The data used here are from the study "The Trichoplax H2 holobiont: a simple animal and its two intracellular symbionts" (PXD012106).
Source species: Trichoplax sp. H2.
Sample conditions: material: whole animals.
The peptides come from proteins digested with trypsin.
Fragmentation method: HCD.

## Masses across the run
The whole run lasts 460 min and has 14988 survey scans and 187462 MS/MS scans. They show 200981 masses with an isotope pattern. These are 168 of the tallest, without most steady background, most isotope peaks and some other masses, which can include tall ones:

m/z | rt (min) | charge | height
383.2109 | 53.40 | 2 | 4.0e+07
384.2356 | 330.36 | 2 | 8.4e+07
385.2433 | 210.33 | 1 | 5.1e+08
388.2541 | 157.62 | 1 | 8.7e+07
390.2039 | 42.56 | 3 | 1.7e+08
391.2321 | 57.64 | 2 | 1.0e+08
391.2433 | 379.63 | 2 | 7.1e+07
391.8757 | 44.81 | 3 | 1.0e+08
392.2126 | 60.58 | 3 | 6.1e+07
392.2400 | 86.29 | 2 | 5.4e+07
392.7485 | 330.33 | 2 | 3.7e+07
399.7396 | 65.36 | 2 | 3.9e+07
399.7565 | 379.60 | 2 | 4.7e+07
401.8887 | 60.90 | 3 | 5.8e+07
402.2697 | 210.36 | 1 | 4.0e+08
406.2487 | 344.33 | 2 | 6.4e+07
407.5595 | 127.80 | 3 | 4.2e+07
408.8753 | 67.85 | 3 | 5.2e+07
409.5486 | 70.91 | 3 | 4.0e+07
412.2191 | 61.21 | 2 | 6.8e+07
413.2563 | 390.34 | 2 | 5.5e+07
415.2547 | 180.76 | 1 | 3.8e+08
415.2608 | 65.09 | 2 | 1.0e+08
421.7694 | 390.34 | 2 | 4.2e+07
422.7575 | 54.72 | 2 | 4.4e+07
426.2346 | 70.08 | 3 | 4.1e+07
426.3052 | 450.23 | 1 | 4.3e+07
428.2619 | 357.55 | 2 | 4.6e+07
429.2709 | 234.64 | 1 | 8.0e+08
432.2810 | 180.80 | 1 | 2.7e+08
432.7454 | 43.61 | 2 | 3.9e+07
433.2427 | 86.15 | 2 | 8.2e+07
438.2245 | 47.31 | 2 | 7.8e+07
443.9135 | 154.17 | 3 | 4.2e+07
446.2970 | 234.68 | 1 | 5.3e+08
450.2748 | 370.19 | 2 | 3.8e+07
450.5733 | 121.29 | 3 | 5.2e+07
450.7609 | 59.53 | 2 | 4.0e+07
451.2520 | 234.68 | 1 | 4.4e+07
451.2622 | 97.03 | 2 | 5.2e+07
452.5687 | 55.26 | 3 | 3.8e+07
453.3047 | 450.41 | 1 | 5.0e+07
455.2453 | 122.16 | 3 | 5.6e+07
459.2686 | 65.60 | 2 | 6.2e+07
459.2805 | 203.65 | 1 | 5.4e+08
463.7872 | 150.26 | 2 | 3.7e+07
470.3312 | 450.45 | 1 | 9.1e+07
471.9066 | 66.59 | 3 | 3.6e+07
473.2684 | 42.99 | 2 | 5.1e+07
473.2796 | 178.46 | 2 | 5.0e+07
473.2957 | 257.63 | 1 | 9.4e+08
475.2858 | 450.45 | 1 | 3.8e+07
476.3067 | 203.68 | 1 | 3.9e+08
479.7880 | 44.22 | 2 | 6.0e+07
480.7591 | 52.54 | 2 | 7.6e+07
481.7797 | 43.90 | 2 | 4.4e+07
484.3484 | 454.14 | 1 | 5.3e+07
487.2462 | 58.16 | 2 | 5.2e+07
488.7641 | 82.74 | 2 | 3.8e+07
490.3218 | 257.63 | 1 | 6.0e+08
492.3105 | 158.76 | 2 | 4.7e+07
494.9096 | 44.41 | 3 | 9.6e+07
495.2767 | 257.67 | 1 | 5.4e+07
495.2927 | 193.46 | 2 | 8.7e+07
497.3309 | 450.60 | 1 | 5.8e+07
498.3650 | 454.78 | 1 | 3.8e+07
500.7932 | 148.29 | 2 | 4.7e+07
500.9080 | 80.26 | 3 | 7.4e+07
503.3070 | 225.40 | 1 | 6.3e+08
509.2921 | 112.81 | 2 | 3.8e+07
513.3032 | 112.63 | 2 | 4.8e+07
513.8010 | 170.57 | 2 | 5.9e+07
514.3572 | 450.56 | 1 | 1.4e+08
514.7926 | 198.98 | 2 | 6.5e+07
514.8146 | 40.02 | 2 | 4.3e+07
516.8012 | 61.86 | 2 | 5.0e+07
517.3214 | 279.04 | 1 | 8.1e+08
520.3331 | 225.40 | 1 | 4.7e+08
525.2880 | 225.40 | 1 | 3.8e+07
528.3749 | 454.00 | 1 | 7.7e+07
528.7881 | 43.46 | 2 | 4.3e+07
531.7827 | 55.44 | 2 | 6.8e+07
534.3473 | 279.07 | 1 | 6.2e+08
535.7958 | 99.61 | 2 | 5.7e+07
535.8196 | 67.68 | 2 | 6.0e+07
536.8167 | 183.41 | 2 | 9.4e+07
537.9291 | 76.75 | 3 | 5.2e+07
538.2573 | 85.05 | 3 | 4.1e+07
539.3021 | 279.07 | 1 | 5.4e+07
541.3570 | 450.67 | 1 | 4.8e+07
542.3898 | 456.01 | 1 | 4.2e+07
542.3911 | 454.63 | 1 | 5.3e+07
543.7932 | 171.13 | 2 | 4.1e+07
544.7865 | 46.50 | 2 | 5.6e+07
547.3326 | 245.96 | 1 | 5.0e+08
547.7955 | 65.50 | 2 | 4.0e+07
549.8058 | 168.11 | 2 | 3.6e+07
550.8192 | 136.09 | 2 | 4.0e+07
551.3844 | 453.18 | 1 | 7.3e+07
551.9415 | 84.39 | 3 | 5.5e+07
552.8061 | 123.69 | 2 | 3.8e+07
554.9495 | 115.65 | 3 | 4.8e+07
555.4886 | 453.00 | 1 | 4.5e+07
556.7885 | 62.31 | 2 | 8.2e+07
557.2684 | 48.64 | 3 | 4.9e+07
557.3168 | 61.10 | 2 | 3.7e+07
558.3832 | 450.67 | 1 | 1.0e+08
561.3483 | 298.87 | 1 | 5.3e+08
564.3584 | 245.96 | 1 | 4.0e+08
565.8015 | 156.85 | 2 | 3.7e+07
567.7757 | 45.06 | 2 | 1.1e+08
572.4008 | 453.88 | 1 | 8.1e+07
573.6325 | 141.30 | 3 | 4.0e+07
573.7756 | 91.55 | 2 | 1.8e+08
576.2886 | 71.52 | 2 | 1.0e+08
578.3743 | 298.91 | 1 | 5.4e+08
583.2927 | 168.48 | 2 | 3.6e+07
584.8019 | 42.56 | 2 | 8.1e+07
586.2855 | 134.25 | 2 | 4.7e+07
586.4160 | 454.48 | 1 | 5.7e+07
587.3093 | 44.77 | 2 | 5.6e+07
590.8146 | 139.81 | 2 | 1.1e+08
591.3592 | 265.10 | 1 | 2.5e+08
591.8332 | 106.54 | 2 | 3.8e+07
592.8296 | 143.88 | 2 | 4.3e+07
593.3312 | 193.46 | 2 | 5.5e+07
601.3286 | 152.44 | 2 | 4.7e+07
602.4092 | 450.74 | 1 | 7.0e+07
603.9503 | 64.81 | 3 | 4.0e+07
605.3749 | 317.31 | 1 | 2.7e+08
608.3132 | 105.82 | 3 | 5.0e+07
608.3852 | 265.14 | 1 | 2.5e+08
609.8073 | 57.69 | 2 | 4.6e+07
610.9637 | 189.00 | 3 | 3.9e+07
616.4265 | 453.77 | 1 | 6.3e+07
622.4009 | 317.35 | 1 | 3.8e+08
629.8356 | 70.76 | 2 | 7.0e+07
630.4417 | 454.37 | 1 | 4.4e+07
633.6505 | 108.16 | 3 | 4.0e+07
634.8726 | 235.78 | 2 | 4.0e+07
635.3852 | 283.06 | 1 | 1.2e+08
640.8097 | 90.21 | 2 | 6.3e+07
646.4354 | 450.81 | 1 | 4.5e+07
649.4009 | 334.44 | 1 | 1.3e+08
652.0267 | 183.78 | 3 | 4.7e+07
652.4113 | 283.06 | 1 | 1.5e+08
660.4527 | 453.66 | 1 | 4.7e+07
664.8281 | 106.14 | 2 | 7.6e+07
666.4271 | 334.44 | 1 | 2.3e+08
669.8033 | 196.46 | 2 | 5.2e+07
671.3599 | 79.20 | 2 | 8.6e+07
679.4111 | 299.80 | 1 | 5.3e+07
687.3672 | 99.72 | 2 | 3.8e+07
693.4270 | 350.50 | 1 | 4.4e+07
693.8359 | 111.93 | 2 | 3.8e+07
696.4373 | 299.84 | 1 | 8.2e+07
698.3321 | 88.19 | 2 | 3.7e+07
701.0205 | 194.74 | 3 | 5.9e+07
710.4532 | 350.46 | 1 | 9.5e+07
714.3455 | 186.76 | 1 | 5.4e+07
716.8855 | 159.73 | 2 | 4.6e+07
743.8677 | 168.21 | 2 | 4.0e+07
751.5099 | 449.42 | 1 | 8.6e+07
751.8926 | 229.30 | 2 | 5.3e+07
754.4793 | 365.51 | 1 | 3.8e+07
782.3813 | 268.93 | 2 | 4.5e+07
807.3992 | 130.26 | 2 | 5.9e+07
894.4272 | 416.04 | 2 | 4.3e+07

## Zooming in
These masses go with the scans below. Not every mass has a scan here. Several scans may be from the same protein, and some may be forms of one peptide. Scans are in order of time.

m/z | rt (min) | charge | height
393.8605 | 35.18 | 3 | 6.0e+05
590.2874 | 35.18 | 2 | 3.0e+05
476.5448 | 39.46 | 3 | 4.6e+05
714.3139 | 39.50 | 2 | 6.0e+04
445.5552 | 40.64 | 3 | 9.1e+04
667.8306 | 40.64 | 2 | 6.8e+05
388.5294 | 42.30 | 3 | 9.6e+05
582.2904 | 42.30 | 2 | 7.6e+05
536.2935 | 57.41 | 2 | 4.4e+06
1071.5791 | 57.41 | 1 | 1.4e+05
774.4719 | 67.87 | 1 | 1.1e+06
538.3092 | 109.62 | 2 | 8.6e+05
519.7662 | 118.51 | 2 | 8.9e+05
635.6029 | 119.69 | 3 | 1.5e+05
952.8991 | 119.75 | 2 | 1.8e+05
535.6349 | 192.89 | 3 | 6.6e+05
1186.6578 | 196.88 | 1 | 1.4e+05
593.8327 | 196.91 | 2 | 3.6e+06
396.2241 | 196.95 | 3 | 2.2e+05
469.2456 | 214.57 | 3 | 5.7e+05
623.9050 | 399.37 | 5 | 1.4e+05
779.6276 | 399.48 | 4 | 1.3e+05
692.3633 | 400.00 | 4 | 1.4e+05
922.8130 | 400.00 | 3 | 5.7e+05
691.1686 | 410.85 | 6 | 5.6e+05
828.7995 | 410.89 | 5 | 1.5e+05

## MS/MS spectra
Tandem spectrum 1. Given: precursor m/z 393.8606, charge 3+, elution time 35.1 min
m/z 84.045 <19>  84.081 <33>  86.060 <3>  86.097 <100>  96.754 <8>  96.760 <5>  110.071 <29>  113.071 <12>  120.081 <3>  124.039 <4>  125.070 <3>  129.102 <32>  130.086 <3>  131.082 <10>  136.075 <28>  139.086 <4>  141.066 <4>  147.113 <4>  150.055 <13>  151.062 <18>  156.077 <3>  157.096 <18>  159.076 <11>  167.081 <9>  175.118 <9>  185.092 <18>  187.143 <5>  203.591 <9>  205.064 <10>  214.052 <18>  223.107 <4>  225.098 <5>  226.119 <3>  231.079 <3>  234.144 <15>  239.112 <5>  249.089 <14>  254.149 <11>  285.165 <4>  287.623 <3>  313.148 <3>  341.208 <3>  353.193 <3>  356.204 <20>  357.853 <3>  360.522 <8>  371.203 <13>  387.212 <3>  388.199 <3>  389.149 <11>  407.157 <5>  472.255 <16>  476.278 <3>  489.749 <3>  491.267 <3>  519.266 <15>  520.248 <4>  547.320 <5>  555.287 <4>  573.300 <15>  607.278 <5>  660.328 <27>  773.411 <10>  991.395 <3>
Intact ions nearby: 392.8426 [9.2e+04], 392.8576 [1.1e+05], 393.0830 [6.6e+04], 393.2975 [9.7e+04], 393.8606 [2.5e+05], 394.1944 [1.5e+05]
Identified fragments: 147.11 y1; 234.14 y2; 371.20 y3; 472.26 y4; 573.30 y5; 660.33 y6; 773.41 y7; 387.21 y7++; 249.09 b2; 407.16 b4; 520.25 b5; 607.28 b6; 129.10 y1-H2O; 130.09 y1-NH3; 353.19 y3-H2O; 555.29 y5-H2O; 185.09 b2-CH4SO; 231.08 b2-H2O; 389.15 b4-H2O; 131.08 internal GT-CO; 141.07 internal GT-H2O; 159.08 internal GT; 205.06 internal M(+15.99)G; 225.10 internal HS; 239.11 internal TH; 84.08 Imm-K-NH3; 86.10 Imm-L/I; 110.07 Imm-H
Interpretation: TM(+15.99)GTLSTTHSK
Probability: 99%
Source protein: (S)-3-amino-2-methylpropionate transaminase (TRIADDRAFT_60215, B3S7M1, Trichoplax adhaerens)

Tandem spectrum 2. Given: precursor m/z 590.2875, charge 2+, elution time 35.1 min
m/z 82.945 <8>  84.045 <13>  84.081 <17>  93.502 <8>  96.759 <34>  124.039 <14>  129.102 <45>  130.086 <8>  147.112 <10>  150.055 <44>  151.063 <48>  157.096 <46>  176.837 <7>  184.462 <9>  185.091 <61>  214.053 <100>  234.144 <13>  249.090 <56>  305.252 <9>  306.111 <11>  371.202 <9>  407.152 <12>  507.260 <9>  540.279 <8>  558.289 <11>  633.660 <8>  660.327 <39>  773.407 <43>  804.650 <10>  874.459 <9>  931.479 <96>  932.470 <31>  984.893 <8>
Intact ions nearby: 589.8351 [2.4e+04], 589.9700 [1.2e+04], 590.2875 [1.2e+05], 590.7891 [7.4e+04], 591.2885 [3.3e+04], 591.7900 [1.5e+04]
The same neutral mass as scan 1, in a different charge state and at about the same time. The peaks in common include that scan's b2, y1, y2, y3, y6 and y7.
Identified fragments: 147.11 y1; 234.14 y2; 371.20 y3; 660.33 y6; 773.41 y7; 874.46 y8; 931.48 y9; 249.09 b2; 306.11 b3; 129.10 y1-H2O; 130.09 y1-NH3; 185.09 b2-CH4SO; 558.29 parent-CH4SO++; 84.08 Imm-K-NH3
Interpretation: TM(+15.99)GTLSTTHSK
Probability: 99%
Source protein: (S)-3-amino-2-methylpropionate transaminase (TRIADDRAFT_60215, B3S7M1, Trichoplax adhaerens)

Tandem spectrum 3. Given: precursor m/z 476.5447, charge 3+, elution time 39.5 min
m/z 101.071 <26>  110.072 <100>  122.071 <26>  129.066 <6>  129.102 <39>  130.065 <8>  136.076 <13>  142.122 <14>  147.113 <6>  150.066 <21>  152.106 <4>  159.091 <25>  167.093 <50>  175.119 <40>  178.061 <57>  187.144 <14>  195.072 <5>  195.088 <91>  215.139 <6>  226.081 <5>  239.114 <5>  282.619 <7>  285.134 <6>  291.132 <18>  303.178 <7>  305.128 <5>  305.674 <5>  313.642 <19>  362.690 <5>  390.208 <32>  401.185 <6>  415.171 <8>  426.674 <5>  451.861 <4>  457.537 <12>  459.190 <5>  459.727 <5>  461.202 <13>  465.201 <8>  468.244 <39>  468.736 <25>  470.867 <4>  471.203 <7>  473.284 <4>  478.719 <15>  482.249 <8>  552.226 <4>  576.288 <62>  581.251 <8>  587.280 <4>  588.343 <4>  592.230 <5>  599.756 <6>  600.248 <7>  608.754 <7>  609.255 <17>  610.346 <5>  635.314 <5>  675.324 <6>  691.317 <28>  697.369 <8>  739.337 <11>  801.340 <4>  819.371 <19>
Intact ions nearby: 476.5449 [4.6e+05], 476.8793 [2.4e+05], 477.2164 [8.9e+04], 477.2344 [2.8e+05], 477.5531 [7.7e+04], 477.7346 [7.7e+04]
Identified fragments: 175.12 y1; 303.18 y2; 390.21 y3; 576.29 y4; 691.32 y5; 819.37 y6; 478.72 y7++; 457.54 y10+++; 195.09 b2; 609.26 b5; 305.13 b5++; 426.67 b7++; 401.19 y6-H2O++; 608.75 y9-NH3++; 592.23 b5-NH3; 167.09 a2; 470.87 parent-NH3+++; 415.17 internal HYN; 101.07 Imm-Q; 110.07 Imm-H; 136.08 Imm-Y; 159.09 Imm-W; 471.20 parent-NH3+++ isotope
Interpretation: GHYNHQDWSQR
Probability: 99%
Source protein: thiopurine S-methyltransferase (TRIADDRAFT_58746, B3S3J5, Trichoplax adhaerens)

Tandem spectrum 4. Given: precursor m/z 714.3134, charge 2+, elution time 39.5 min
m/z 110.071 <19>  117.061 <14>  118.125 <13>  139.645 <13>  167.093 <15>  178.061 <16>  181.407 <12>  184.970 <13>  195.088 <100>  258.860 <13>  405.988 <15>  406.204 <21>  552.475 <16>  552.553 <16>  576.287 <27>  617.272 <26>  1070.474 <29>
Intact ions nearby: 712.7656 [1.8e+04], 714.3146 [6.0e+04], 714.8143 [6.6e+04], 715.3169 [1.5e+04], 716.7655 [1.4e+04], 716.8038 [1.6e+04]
Identified fragments: 576.29 y4; 1070.47 y8; 617.27 y9++; 195.09 b2; 167.09 a2; 110.07 Imm-H
Interpretation: GHYNHQDWSQR
Probability: 90%
Source protein: thiopurine S-methyltransferase (TRIADDRAFT_58746, B3S3J5, Trichoplax adhaerens)

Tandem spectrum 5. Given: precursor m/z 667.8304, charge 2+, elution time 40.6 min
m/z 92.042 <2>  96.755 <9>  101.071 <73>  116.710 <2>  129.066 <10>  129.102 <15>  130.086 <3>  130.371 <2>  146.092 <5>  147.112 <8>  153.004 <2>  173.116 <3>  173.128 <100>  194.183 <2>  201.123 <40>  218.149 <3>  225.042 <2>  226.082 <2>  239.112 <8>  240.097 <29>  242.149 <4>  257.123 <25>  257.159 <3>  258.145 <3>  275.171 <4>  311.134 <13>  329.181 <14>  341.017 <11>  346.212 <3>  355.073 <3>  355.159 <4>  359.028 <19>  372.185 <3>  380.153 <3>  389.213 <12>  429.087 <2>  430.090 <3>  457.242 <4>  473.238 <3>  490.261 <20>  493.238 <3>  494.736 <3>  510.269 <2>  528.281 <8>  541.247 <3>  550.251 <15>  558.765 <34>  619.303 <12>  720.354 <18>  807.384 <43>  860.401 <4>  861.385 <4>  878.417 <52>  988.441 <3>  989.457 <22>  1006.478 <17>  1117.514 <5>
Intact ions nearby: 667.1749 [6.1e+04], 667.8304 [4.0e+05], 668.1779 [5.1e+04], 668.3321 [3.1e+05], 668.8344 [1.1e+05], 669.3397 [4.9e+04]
Identified fragments: 147.11 y1; 275.17 y2; 389.21 y3; 490.26 y4; 619.30 y5; 720.35 y6; 807.38 y7; 878.42 y8; 1006.48 y9; 201.12 b2; 329.18 b3; 457.24 b4; 528.28 b5; 129.10 y1-H2O; 130.09 y1-NH3; 257.16 y2-H2O; 258.15 y2-NH3; 372.19 y3-NH3; 473.24 y4-NH3; 860.40 y8-H2O; 861.39 y8-NH3; 989.46 y9-NH3; 494.74 y9-H2O++; 1117.51 y10-NH3; 558.77 y10-H2O++; 510.27 b5-H2O; 173.13 a2; 242.15 internal LQ; 257.12 internal QQ; 101.07 Imm-Q
Interpretation: SLQQASTETNQK
Probability: 99%
Source protein: (S)-3-amino-2-methylpropionate transaminase (TRIADDRAFT_60215, B3S7M1, Trichoplax adhaerens)

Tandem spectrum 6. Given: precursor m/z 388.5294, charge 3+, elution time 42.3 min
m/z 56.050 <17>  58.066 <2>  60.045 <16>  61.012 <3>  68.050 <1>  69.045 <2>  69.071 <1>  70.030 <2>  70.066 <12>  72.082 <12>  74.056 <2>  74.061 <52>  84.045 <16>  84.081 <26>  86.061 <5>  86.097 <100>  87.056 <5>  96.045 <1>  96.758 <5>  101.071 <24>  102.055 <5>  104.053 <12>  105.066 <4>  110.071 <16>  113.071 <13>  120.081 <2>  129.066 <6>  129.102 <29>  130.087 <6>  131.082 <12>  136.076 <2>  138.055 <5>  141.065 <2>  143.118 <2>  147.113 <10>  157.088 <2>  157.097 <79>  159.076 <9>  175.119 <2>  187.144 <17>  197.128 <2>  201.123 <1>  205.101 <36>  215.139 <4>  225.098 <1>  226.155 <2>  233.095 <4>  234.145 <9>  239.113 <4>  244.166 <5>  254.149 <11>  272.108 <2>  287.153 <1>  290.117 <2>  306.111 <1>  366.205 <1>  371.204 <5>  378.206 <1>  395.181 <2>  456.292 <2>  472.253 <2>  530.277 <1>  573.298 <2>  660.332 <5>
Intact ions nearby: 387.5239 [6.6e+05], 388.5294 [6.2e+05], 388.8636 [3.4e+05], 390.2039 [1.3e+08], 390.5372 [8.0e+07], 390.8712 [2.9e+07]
Relative to scan 1, this peptide measures about 15.99 Da lighter. Recurring here: that scan's y1, y2, y3, y4, y5 and y6. Shifted by that mass: scan 1's b2 to 233.10.
Identified fragments: 147.11 y1; 74.06 y1++; 234.15 y2; 371.20 y3; 472.25 y4; 573.30 y5; 287.15 y5++; 660.33 y6; 233.10 b2; 290.12 b3; 129.10 y1-H2O; 130.09 y1-NH3; 378.21 y7-H2O++; 272.11 b3-H2O; 205.10 a2; 131.08 internal GT-CO; 141.07 internal GT-H2O; 159.08 internal GT; 187.14 internal TL-CO; 197.13 internal TL-H2O; 201.12 internal LS; 215.14 internal TL; 225.10 internal HS; 239.11 internal TH; 60.05 Imm-S; 84.08 Imm-K-NH3; 86.10 Imm-L/I; 104.05 Imm-M; 110.07 Imm-H
Interpretation: TMGTLSTTHSK
Probability: 99%
Source protein: (S)-3-amino-2-methylpropionate transaminase (TRIADDRAFT_60215, B3S7M1, Trichoplax adhaerens)

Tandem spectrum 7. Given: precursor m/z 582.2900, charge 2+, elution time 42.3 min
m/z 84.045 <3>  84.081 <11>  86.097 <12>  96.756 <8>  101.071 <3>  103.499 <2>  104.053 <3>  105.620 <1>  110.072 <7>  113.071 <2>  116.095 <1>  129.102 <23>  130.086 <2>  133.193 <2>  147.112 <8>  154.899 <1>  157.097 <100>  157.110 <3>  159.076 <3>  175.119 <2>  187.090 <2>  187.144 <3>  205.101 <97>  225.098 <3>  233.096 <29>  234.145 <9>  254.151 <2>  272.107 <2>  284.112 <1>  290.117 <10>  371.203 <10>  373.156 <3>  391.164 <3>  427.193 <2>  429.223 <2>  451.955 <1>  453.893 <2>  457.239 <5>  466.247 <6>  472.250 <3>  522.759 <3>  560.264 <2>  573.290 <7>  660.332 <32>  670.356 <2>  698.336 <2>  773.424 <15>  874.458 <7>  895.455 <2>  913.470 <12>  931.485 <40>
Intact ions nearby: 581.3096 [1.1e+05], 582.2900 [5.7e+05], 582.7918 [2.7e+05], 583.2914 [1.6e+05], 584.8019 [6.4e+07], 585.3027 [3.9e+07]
Same neutral mass as scan 6, in a different charge state and at about the same time. Recurring here: scan 6's b2, b3, y1, y2, y3, y4 and y6.
Identified fragments: 147.11 y1; 234.15 y2; 371.20 y3; 472.25 y4; 660.33 y6; 773.42 y7; 874.46 y8; 931.49 y9; 466.25 y9++; 233.10 b2; 290.12 b3; 391.16 b4; 129.10 y1-H2O; 130.09 y1-NH3; 429.22 y8-NH3++; 913.47 y9-H2O; 457.24 y9-H2O++; 522.76 y10-H2O++; 272.11 b3-H2O; 373.16 b4-H2O; 205.10 a2; 159.08 internal GT; 225.10 internal HS; 427.19 internal STTH; 84.08 Imm-K-NH3; 86.10 Imm-L/I; 104.05 Imm-M; 110.07 Imm-H
Interpretation: TMGTLSTTHSK
Probability: 99%
Source protein: (S)-3-amino-2-methylpropionate transaminase (TRIADDRAFT_60215, B3S7M1, Trichoplax adhaerens)

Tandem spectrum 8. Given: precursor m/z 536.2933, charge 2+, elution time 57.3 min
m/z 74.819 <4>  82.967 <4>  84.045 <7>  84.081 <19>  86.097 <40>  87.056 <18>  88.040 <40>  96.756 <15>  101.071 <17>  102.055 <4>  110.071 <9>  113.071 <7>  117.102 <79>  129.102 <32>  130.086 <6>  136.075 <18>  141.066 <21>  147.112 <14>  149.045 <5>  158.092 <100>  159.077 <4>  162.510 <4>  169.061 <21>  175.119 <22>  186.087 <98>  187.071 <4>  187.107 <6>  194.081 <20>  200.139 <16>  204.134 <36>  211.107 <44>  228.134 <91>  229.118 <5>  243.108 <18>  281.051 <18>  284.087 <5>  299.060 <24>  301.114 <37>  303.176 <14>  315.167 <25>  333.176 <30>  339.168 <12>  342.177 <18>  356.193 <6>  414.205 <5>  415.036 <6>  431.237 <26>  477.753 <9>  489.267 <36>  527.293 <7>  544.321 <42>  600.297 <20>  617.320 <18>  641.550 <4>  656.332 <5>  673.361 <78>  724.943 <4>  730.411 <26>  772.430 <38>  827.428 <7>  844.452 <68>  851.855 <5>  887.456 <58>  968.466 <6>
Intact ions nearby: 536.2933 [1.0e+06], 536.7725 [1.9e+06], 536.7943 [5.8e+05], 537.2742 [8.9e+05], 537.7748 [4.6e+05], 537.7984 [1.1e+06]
Identified fragments: 147.11 y1; 204.13 y2; 333.18 y3; 489.27 y5; 617.32 y6; 730.41 y7; 844.45 y8; 228.13 b2; 342.18 b3; 129.10 y1-H2O; 130.09 y1-NH3; 187.11 y2-NH3; 315.17 y3-H2O; 600.30 y6-NH3; 827.43 y8-NH3; 477.75 y9-H2O++; 211.11 b2-NH3; 200.14 a2; 527.29 parent-H2O++; 356.19 internal QNL; 84.05 Imm-E-H2O; 84.08 Imm-K-NH3; 86.10 Imm-L/I; 87.06 Imm-N; 101.07 Imm-Q; 102.06 Imm-E
Interpretation: VQNLQGVEGK
Probability: 99%
Source protein: thiopurine S-methyltransferase (TRIADDRAFT_58746, B3S3J5, Trichoplax adhaerens)
Another precursor seems to contribute: NADVELQQR [z=2] - 175.12 y1; 186.09 b2; 301.11 b3; 303.18 y2; 431.24 y3; 544.32 y4; 673.36 y5; 772.43 y6; 887.46 y7

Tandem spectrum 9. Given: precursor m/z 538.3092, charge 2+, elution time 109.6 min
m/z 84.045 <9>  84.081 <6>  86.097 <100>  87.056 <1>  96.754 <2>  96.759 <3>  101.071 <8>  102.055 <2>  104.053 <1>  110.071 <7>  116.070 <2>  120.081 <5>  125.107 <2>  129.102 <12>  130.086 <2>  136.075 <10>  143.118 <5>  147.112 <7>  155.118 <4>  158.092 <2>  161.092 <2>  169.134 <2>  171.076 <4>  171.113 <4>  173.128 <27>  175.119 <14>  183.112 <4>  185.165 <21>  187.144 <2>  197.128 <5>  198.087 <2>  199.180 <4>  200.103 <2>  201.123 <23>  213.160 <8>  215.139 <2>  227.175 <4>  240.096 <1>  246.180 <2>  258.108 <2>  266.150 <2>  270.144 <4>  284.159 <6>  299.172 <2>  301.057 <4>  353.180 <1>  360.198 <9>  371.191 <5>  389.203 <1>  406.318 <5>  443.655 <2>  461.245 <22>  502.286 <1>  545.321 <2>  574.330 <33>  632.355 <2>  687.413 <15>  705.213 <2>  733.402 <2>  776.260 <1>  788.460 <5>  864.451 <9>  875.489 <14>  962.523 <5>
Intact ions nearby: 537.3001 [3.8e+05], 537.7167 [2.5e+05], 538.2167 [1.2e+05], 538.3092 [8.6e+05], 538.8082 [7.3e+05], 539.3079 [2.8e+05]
Identified fragments: 175.12 y1; 360.20 y3; 461.25 y4; 574.33 y5; 687.41 y6; 788.46 y7; 875.49 y8; 962.52 y9; 201.12 b2; 389.20 b4; 502.29 b5; 158.09 y1-NH3; 183.11 b2-H2O; 270.14 b3-H2O; 371.19 b4-H2O; 173.13 a2; 187.14 internal TL-CO; 197.13 internal TL-H2O; 199.18 internal LL-CO; 215.14 internal TL; 227.18 internal LL; 84.05 Imm-Q-NH3; 86.10 Imm-L/I; 101.07 Imm-Q
Interpretation: LSSTLLTGQR
Probability: 99%
Source protein: thiopurine S-methyltransferase (TRIADDRAFT_58746, B3S3J5, Trichoplax adhaerens)

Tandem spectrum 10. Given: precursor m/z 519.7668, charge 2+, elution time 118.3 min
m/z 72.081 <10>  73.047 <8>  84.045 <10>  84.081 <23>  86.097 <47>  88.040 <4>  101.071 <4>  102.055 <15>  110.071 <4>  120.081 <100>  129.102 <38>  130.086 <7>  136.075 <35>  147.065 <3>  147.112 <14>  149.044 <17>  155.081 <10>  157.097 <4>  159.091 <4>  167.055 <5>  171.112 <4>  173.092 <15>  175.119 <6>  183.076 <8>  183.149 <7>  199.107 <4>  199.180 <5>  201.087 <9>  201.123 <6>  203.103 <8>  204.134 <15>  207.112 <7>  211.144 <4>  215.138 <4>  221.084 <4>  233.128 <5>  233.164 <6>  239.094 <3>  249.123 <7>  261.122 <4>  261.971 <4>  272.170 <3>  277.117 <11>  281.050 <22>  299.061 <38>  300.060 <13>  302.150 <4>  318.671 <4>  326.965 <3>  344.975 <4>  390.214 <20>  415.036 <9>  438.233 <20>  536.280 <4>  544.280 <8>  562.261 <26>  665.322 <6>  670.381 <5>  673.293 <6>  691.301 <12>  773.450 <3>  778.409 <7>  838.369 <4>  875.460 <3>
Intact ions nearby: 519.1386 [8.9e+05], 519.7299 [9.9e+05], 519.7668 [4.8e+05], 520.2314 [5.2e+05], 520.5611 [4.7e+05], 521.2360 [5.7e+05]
Identified fragments: 147.11 y1; 536.28 y4; 665.32 y5; 778.41 y6; 875.46 y7; 438.23 y7++; 261.12 b2; 129.10 y1-H2O; 130.09 y1-NH3; 233.13 a2; 84.05 Imm-E-H2O; 84.08 Imm-K-NH3; 86.10 Imm-L/I; 101.07 Imm-Q; 102.06 Imm-E; 120.08 Imm-F; 136.08 Imm-Y
Interpretation: YPLENFQK
Probability: 95%
Source protein: (S)-3-amino-2-methylpropionate transaminase (TRIADDRAFT_60215, B3S7M1, Trichoplax adhaerens)
Another precursor seems to contribute: EAFEGDWGK [z=2] - 201.09 b2; 204.13 y2; 390.21 y3; 562.26 y5; 691.30 y6; 838.37 y7

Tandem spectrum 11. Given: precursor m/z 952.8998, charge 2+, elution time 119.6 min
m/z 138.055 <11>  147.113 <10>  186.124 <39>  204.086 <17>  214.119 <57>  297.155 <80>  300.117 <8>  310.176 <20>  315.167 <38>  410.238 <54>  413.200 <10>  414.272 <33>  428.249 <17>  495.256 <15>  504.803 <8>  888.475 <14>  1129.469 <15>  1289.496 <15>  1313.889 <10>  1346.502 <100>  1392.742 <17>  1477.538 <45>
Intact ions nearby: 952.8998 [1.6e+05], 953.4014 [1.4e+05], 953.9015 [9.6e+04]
Identified fragments: 147.11 y1; 310.18 y2; 495.26 y4; 1129.47 y10; 1289.50 y11; 1346.50 y12; 1477.54 y13; 214.12 b2; 315.17 b3; 428.25 b4; 297.16 b3-H2O; 410.24 b4-H2O; 186.12 a2
Interpretation: NVTLMGC(+57.02)GSC(+57.02)SNENAYK
Probability: 99%
Source protein: (S)-3-amino-2-methylpropionate transaminase (TRIADDRAFT_60215, B3S7M1, Trichoplax adhaerens)

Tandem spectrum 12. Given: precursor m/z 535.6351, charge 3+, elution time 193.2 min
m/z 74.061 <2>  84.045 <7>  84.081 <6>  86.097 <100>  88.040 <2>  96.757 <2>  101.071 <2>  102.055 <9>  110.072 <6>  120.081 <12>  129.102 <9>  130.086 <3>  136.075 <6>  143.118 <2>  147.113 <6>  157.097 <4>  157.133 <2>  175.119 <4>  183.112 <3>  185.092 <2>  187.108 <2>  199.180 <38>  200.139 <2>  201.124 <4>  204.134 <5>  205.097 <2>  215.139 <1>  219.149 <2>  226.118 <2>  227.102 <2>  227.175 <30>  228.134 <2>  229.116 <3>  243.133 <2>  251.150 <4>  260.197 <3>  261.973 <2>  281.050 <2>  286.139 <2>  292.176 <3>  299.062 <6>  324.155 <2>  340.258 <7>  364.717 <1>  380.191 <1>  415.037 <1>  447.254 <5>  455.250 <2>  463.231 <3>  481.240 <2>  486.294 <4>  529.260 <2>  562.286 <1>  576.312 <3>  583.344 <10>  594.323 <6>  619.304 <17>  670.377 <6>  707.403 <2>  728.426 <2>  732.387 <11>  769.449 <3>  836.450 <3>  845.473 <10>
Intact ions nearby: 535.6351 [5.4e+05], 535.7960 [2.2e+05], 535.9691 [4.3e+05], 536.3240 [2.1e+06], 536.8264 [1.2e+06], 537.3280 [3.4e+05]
Identified fragments: 147.11 y1; 74.06 y1++; 260.20 y2; 486.29 y4; 583.34 y5; 292.18 y5++; 670.38 y6; 769.45 y7; 251.15 b2; 380.19 b3; 481.24 b4; 594.32 b5; 707.40 b6; 836.45 b7; 129.10 y1-H2O; 130.09 y1-NH3; 463.23 b4-H2O; 576.31 b5-H2O; 157.10 internal SP-CO; 185.09 internal SP; 187.11 internal VS; 199.18 internal II-CO; 201.12 internal EV-CO; 215.14 internal TI; 227.10 internal PE; 227.18 internal II; 229.12 internal EV; 243.13 internal IE; 324.16 internal PPE; 84.05 Imm-E-H2O; 84.08 Imm-K-NH3; 86.10 Imm-L/I; 102.06 Imm-E; 110.07 Imm-H
Interpretation: LHETIIEVSPPELK
Probability: 99%
Source protein: (S)-3-amino-2-methylpropionate transaminase (TRIADDRAFT_60215, B3S7M1, Trichoplax adhaerens)

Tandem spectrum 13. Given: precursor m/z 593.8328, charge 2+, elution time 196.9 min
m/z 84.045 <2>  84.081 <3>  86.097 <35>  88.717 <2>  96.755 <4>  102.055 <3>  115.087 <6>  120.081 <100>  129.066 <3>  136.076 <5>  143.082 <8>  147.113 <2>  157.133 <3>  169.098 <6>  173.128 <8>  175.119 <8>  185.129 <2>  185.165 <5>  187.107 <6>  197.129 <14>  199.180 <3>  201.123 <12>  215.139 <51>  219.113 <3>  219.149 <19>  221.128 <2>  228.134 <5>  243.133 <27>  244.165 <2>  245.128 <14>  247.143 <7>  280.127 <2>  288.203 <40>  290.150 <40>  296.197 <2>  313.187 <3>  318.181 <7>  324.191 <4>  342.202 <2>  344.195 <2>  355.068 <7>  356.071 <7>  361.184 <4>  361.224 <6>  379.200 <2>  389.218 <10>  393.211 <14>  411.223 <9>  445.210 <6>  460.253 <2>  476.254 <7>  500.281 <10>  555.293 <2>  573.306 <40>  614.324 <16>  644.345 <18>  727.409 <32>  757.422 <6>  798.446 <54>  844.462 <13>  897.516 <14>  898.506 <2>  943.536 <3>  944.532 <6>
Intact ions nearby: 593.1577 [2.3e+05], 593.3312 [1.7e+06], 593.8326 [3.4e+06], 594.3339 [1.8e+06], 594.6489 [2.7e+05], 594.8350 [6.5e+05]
Identified fragments: 175.12 y1; 288.20 y2; 500.28 y4; 614.32 y5; 727.41 y6; 798.45 y7; 897.52 y8; 143.08 b2; 290.15 b3; 389.22 b4; 460.25 b5; 115.09 a2; 361.22 a4; 157.13 internal AI-CO; 185.13 internal AI; 219.11 internal AF; 219.15 internal FV-CO; 228.13 internal IN; 247.14 internal FV; 318.18 internal AFV; 86.10 Imm-L/I; 120.08 Imm-F
Interpretation: AAFVAINPDLR
Probability: 99%
Source protein: thiopurine S-methyltransferase (TRIADDRAFT_58746, B3S3J5, Trichoplax adhaerens)

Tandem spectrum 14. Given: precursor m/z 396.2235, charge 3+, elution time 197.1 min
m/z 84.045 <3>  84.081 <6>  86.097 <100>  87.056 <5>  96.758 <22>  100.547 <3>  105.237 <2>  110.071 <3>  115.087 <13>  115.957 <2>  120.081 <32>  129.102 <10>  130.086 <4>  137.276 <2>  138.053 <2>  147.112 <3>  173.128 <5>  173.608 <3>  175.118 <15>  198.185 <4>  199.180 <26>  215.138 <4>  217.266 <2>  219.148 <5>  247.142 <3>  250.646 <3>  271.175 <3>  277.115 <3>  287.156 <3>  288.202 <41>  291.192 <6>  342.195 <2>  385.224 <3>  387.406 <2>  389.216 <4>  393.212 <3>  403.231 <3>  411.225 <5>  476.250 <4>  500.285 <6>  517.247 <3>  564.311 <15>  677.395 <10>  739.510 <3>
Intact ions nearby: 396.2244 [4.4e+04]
The same neutral mass as scan 13, at another charge and at about the same time. The peaks in common include scan 13's b4, y1, y2 and y4.
Identified fragments: 175.12 y1; 288.20 y2; 403.23 y3; 500.29 y4; 250.65 y4++; 389.22 b4; 271.18 y2-NH3; 385.22 y3-H2O; 115.09 a2; 219.15 internal FV-CO; 247.14 internal FV; 86.10 Imm-L/I; 87.06 Imm-N; 120.08 Imm-F
Interpretation: AAFVAINPDLR
Probability: 95%
Source protein: thiopurine S-methyltransferase (TRIADDRAFT_58746, B3S3J5, Trichoplax adhaerens)

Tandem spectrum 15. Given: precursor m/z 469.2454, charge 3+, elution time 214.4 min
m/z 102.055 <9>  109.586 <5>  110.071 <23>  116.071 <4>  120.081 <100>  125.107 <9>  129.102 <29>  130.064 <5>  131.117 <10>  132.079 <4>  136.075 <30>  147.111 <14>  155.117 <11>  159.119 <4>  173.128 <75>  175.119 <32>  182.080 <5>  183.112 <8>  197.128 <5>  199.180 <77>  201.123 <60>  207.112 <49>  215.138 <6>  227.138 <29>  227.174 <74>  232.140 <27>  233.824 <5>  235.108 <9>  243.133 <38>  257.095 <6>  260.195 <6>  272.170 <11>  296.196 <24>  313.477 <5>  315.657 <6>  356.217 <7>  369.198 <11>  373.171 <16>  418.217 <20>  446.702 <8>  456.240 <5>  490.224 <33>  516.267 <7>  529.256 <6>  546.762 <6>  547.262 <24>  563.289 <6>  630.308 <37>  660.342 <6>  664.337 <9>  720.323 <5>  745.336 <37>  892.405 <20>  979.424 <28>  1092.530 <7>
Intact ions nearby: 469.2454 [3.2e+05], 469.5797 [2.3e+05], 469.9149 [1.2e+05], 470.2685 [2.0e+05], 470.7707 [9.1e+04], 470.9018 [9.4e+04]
Identified fragments: 175.12 y1; 232.14 y2; 369.20 y3; 516.27 y4; 630.31 y6; 315.66 y6++; 745.34 y7; 373.17 y7++; 892.41 y8; 446.70 y8++; 979.42 y9; 490.22 y9++; 1092.53 y10; 546.76 y10++; 201.12 b2; 183.11 b2-H2O; 296.20 b3-H2O; 173.13 a2; 199.18 internal IL-CO; 207.11 internal SF-CO; 227.17 internal IL; 235.11 internal SF; 110.07 Imm-H; 120.08 Imm-F
Interpretation: LSILSFDGGFHGR
Probability: 99%
Source protein: (S)-3-amino-2-methylpropionate transaminase (TRIADDRAFT_60215, B3S7M1, Trichoplax adhaerens)

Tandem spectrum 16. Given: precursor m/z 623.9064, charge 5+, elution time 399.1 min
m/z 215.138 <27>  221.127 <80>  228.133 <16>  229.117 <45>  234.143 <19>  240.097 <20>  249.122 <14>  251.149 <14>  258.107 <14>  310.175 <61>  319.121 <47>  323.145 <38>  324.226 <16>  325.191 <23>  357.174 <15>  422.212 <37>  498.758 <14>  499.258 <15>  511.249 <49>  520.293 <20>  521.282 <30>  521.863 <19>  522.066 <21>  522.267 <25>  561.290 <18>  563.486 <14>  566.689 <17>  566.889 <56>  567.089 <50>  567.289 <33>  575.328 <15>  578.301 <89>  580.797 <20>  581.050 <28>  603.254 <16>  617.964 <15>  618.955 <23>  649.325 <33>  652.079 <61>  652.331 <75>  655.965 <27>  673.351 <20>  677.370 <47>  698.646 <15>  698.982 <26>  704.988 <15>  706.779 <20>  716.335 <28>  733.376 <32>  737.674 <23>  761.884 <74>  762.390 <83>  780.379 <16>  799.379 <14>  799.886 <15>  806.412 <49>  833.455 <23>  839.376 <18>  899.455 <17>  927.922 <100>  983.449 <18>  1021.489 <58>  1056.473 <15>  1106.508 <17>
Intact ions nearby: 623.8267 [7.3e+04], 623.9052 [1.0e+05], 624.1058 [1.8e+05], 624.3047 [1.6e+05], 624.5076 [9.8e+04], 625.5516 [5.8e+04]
Identified fragments: 310.18 y2; 799.38 y12++; 927.92 y14++; 618.96 y14+++; 1056.47 y16++; 737.67 y17+++; 323.15 b3; 422.21 b4; 521.28 b5; 578.30 b6; 677.37 b7; 806.41 b8; 357.17 internal VEQ; 799.89 y12++ isotope
Interpretation: GHQVVGVEVVEQPC(+57.02)HDFFQENKIEYK
Probability: 90%
Source protein: thiopurine S-methyltransferase (TRIADDRAFT_58746, B3S3J5, Trichoplax adhaerens)

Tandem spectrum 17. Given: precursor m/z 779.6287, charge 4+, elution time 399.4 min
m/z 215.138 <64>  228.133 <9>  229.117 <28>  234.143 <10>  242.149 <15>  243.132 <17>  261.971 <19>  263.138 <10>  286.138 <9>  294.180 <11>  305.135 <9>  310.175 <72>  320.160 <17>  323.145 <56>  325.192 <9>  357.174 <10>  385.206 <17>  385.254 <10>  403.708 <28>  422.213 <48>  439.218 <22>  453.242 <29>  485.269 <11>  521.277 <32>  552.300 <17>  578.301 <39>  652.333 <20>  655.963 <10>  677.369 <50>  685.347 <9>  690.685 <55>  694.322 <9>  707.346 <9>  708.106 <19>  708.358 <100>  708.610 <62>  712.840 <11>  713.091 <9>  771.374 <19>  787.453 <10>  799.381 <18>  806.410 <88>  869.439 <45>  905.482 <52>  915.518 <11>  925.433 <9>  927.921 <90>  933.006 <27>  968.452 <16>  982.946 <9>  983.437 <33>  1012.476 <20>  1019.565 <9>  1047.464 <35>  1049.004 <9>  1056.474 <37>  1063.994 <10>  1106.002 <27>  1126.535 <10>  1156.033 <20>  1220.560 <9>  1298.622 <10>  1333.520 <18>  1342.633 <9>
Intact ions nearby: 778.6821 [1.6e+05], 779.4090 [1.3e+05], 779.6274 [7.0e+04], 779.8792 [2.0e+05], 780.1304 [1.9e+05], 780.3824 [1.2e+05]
Same neutral mass as scan 16, in a different charge state and at about the same time. The peaks in common include that scan's b5, b6, b7, b8, y2, y12++, y14++ and y16++.
Identified fragments: 310.18 y2; 439.22 y3; 552.30 y4; 799.38 y12++; 927.92 y14++; 1056.47 y16++; 1106.00 y17++; 323.15 b3; 422.21 b4; 521.28 b5; 578.30 b6; 677.37 b7; 806.41 b8; 403.71 b8++; 905.48 b9; 453.24 b9++; 982.95 y15-H2O++; 983.44 y15-NH3++; 1047.46 y16-H2O++; 305.14 b3-H2O; 215.14 internal IE-CO; 228.13 internal QV; 229.12 internal VE; 243.13 internal IE; 286.14 internal GVE; 357.17 internal VEQ; 385.21 internal VGVE; 485.27 internal ENKI
Interpretation: GHQVVGVEVVEQPC(+57.02)HDFFQENKIEYK
Probability: 99%
Source protein: thiopurine S-methyltransferase (TRIADDRAFT_58746, B3S3J5, Trichoplax adhaerens)

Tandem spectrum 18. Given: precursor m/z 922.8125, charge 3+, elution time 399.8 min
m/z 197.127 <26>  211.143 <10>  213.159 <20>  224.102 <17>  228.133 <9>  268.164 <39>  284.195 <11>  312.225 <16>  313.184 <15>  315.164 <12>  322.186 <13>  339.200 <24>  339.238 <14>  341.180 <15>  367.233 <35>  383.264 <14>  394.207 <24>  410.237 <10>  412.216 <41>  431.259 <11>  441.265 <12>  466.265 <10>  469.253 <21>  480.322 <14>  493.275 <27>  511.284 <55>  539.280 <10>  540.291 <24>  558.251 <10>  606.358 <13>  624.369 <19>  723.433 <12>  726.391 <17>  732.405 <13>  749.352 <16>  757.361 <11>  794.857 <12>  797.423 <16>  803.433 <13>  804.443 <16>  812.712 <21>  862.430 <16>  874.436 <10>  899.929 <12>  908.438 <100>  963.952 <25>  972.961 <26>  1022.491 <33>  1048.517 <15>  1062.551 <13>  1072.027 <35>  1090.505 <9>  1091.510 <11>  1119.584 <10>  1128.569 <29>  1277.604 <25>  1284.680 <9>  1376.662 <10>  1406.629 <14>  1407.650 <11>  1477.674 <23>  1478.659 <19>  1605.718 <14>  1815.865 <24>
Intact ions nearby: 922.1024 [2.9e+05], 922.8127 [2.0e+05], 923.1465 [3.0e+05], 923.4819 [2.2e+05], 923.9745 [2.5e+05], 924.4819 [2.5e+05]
Identified fragments: 322.19 y2; 469.25 y3; 540.29 y4; 726.39 y6; 797.42 y7; 1048.52 y9; 1277.60 y12; 1406.63 y13; 1477.67 y14; 1605.72 y15; 1815.87 y17; 908.44 y17++; 972.96 y18++; 1022.49 y19++; 1072.03 y20++; 1128.57 y21++; 341.18 b4; 412.22 b5; 511.28 b6; 624.37 b7; 723.43 b8; 794.86 y15-NH3++; 899.93 y17-NH3++; 963.95 y18-H2O++; 224.10 b3-H2O; 394.21 b5-H2O; 493.28 b6-H2O; 606.36 b7-H2O; 313.18 a4; 197.13 internal PV; 211.14 internal PI; 213.16 internal VI; 268.16 internal PVA; 284.20 internal AVI; 312.23 internal VIV; 339.20 internal PIQ; 367.23 internal PVAV; 383.26 internal VAVI; 410.24 internal PIQA; 441.27 internal IVVE; 539.28 internal PIQAE
Interpretation: GSPVAVIVVEPIQAEGGDNHASVAFFR
Probability: 99%
Source protein: (S)-3-amino-2-methylpropionate transaminase (TRIADDRAFT_60215, B3S7M1, Trichoplax adhaerens)

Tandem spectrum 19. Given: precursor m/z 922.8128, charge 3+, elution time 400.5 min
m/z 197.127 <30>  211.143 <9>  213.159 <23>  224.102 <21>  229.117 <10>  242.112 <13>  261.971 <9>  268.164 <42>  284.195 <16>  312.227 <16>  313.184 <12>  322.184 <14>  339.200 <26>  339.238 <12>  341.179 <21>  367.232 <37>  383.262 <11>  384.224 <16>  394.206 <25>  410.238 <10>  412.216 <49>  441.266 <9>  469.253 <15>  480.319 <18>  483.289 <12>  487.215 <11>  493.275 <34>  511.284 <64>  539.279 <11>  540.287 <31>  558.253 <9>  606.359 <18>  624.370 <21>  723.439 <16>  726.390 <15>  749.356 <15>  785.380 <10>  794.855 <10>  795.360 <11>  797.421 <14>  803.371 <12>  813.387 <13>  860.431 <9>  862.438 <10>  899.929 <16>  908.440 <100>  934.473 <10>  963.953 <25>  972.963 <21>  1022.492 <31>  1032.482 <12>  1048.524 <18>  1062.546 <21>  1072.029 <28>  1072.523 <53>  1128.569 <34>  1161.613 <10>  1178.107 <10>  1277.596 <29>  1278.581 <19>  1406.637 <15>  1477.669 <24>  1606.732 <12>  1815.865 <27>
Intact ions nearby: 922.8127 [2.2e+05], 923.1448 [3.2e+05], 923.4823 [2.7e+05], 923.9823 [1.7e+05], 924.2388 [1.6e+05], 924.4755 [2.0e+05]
Same precursor as scan 18. Shared peaks include scan 18's y13, y14, y17, y17++, y18++, y19++, y20++ and y21++.
Identified fragments: 322.18 y2; 469.25 y3; 540.29 y4; 726.39 y6; 797.42 y7; 934.47 y8; 1048.52 y9; 1277.60 y12; 1406.64 y13; 1477.67 y14; 803.37 y15++; 1815.87 y17; 908.44 y17++; 972.96 y18++; 1022.49 y19++; 1072.03 y20++; 1128.57 y21++; 1178.11 y22++; 242.11 b3; 341.18 b4; 412.22 b5; 511.28 b6; 624.37 b7; 723.44 b8; 794.86 y15-NH3++; 899.93 y17-NH3++; 963.95 y18-H2O++; 224.10 b3-H2O; 394.21 b5-H2O; 493.28 b6-H2O; 606.36 b7-H2O; 313.18 a4; 384.22 a5; 483.29 a6; 197.13 internal PV; 211.14 internal PI; 213.16 internal VI; 229.12 internal VE; 268.16 internal PVA; 284.20 internal AVI; 312.23 internal VIV; 339.20 internal PIQ; 367.23 internal PVAV; 383.26 internal VAVI; 410.24 internal PIQA; 441.27 internal IVVE; 539.28 internal PIQAE; 795.36 y15-NH3++ isotope; 1072.52 y20++ isotope
Interpretation: GSPVAVIVVEPIQAEGGDNHASVAFFR
Probability: 99%
Source protein: (S)-3-amino-2-methylpropionate transaminase (TRIADDRAFT_60215, B3S7M1, Trichoplax adhaerens)

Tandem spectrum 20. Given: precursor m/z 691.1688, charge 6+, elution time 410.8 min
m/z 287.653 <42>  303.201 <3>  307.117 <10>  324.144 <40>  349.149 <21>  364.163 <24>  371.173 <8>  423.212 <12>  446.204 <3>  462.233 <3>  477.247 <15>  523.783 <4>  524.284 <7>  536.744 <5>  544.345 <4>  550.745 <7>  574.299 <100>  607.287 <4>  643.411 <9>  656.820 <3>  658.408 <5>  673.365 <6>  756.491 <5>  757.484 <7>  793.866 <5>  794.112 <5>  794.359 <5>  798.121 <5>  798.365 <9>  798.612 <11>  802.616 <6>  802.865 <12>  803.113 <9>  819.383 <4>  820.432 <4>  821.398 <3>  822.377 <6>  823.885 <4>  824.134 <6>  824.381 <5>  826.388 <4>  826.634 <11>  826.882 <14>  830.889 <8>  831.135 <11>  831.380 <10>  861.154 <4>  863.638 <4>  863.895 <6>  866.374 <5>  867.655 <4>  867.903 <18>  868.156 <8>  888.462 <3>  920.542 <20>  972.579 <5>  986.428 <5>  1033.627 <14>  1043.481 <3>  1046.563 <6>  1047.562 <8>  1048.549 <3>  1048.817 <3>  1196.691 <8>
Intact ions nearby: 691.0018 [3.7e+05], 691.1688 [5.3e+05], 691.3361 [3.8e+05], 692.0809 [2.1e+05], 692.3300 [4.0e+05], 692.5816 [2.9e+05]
Identified fragments: 364.16 y3; 477.25 y4; 574.30 y5; 287.65 y5++; 673.37 y6; 820.43 y7; 324.14 b2; 423.21 b3; 866.37 b7; 550.75 b9++; 607.29 b10++; 656.82 b11++; 371.17 internal PLC(+57.02)
Interpretation: WHVEEANPHLVENYETHLQDKDNPHSSIFVPLC(+57.02)GK at M+2
Probability: 85%
Source protein: thiopurine S-methyltransferase (TRIADDRAFT_58746, B3S3J5, Trichoplax adhaerens)

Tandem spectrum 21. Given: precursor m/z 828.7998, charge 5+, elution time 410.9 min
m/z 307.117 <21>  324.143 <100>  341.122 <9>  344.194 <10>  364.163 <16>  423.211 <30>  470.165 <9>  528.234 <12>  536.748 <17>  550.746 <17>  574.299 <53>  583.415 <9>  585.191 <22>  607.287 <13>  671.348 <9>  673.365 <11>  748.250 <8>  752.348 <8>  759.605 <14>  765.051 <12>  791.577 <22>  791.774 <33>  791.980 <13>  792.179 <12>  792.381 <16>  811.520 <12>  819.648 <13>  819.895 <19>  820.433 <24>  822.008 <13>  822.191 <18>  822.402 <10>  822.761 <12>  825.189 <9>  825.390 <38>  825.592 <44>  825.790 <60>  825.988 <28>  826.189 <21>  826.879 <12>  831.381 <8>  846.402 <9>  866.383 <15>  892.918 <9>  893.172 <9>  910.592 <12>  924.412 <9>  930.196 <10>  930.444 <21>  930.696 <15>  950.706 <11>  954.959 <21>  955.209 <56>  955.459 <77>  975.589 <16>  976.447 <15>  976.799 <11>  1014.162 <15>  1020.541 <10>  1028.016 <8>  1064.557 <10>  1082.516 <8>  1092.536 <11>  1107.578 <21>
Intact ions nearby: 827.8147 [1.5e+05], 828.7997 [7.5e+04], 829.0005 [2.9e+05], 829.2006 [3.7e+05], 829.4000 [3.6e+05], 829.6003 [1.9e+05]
Identified fragments: 364.16 y3; 574.30 y5; 673.37 y6; 820.43 y7; 1020.54 y9; 1107.58 y10; 671.35 y12++; 1028.02 y18++; 765.05 y20+++; 1014.16 y26+++; 791.58 y34^5; 324.14 b2; 423.21 b3; 550.75 b9++; 607.29 b10++; 924.41 b15++; 825.19 parent-H2O^5; 825.39 parent-NH3^5; 344.19 internal FVP; 791.77 y34^5 isotope; 791.98 y34^5 2nd isotope; 792.18 y34^5 3rd isotope; 825.59 parent-NH3^5 isotope; 825.79 parent-NH3^5 2nd isotope; 825.99 parent-NH3^5 3rd isotope
Interpretation: WHVEEANPHLVENYETHLQDKDNPHSSIFVPLC(+57.02)GK
Probability: 90%
Source protein: thiopurine S-methyltransferase (TRIADDRAFT_58746, B3S3J5, Trichoplax adhaerens)

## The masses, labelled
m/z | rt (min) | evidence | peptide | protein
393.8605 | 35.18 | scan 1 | TM(+15.99)GTLSTTHSK | (S)-3-amino-2-methylpropionate transaminase (B3S7M1)
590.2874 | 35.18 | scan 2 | TM(+15.99)GTLSTTHSK | (S)-3-amino-2-methylpropionate transaminase (B3S7M1)
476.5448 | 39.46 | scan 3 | GHYNHQDWSQR | thiopurine S-methyltransferase (B3S3J5)
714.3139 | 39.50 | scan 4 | GHYNHQDWSQR | thiopurine S-methyltransferase (B3S3J5)
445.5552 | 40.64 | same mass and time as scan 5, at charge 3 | SLQQASTETNQK | (S)-3-amino-2-methylpropionate transaminase (B3S7M1)
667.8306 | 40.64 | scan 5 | SLQQASTETNQK | (S)-3-amino-2-methylpropionate transaminase (B3S7M1)
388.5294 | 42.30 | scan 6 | TMGTLSTTHSK | (S)-3-amino-2-methylpropionate transaminase (B3S7M1)
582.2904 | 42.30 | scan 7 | TMGTLSTTHSK | (S)-3-amino-2-methylpropionate transaminase (B3S7M1)
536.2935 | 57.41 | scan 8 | VQNLQGVEGK | thiopurine S-methyltransferase (B3S3J5)
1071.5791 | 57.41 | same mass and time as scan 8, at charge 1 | VQNLQGVEGK | thiopurine S-methyltransferase (B3S3J5)
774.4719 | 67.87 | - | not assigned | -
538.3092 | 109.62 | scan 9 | LSSTLLTGQR | thiopurine S-methyltransferase (B3S3J5)
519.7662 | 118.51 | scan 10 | YPLENFQK | (S)-3-amino-2-methylpropionate transaminase (B3S7M1)
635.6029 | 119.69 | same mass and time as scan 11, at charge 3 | NVTLMGC(+57.02)GSC(+57.02)SNENAYK | (S)-3-amino-2-methylpropionate transaminase (B3S7M1)
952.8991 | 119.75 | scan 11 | NVTLMGC(+57.02)GSC(+57.02)SNENAYK | (S)-3-amino-2-methylpropionate transaminase (B3S7M1)
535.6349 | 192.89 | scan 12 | LHETIIEVSPPELK | (S)-3-amino-2-methylpropionate transaminase (B3S7M1)
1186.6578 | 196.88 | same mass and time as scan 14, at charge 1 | AAFVAINPDLR | thiopurine S-methyltransferase (B3S3J5)
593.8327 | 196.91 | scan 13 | AAFVAINPDLR | thiopurine S-methyltransferase (B3S3J5)
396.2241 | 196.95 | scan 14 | AAFVAINPDLR | thiopurine S-methyltransferase (B3S3J5)
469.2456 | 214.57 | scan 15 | LSILSFDGGFHGR | (S)-3-amino-2-methylpropionate transaminase (B3S7M1)
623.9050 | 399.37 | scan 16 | GHQVVGVEVVEQPC(+57.02)HDFFQENKIEYK | thiopurine S-methyltransferase (B3S3J5)
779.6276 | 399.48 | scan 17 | GHQVVGVEVVEQPC(+57.02)HDFFQENKIEYK | thiopurine S-methyltransferase (B3S3J5)
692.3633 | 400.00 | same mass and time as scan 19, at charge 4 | GSPVAVIVVEPIQAEGGDNHASVAFFR | (S)-3-amino-2-methylpropionate transaminase (B3S7M1)
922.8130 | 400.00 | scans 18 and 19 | GSPVAVIVVEPIQAEGGDNHASVAFFR | (S)-3-amino-2-methylpropionate transaminase (B3S7M1)
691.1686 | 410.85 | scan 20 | WHVEEANPHLVENYETHLQDKDNPHSSIFVPLC(+57.02)GK at M+2 | thiopurine S-methyltransferase (B3S3J5)
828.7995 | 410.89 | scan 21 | WHVEEANPHLVENYETHLQDKDNPHSSIFVPLC(+57.02)GK | thiopurine S-methyltransferase (B3S3J5)

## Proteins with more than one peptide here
- Scans 1, 2, 5, 6, 7, 10, 11, 12, 15, 18 and 19: 7 peptides of (S)-3-amino-2-methylpropionate transaminase (TRIADDRAFT_60215, B3S7M1, Trichoplax adhaerens). These scans cover residues 31-42, 150-180, 215-238, 260-267 and 291-317 of its 507 residues.
- Scans 3, 4, 8, 9, 13, 14, 16, 17, 20 and 21: 6 peptides of thiopurine S-methyltransferase (TRIADDRAFT_58746, B3S3J5, Trichoplax adhaerens). These scans cover residues 53-63, 71-105, 116-151, 188-198 and 254-263 of its 284 residues.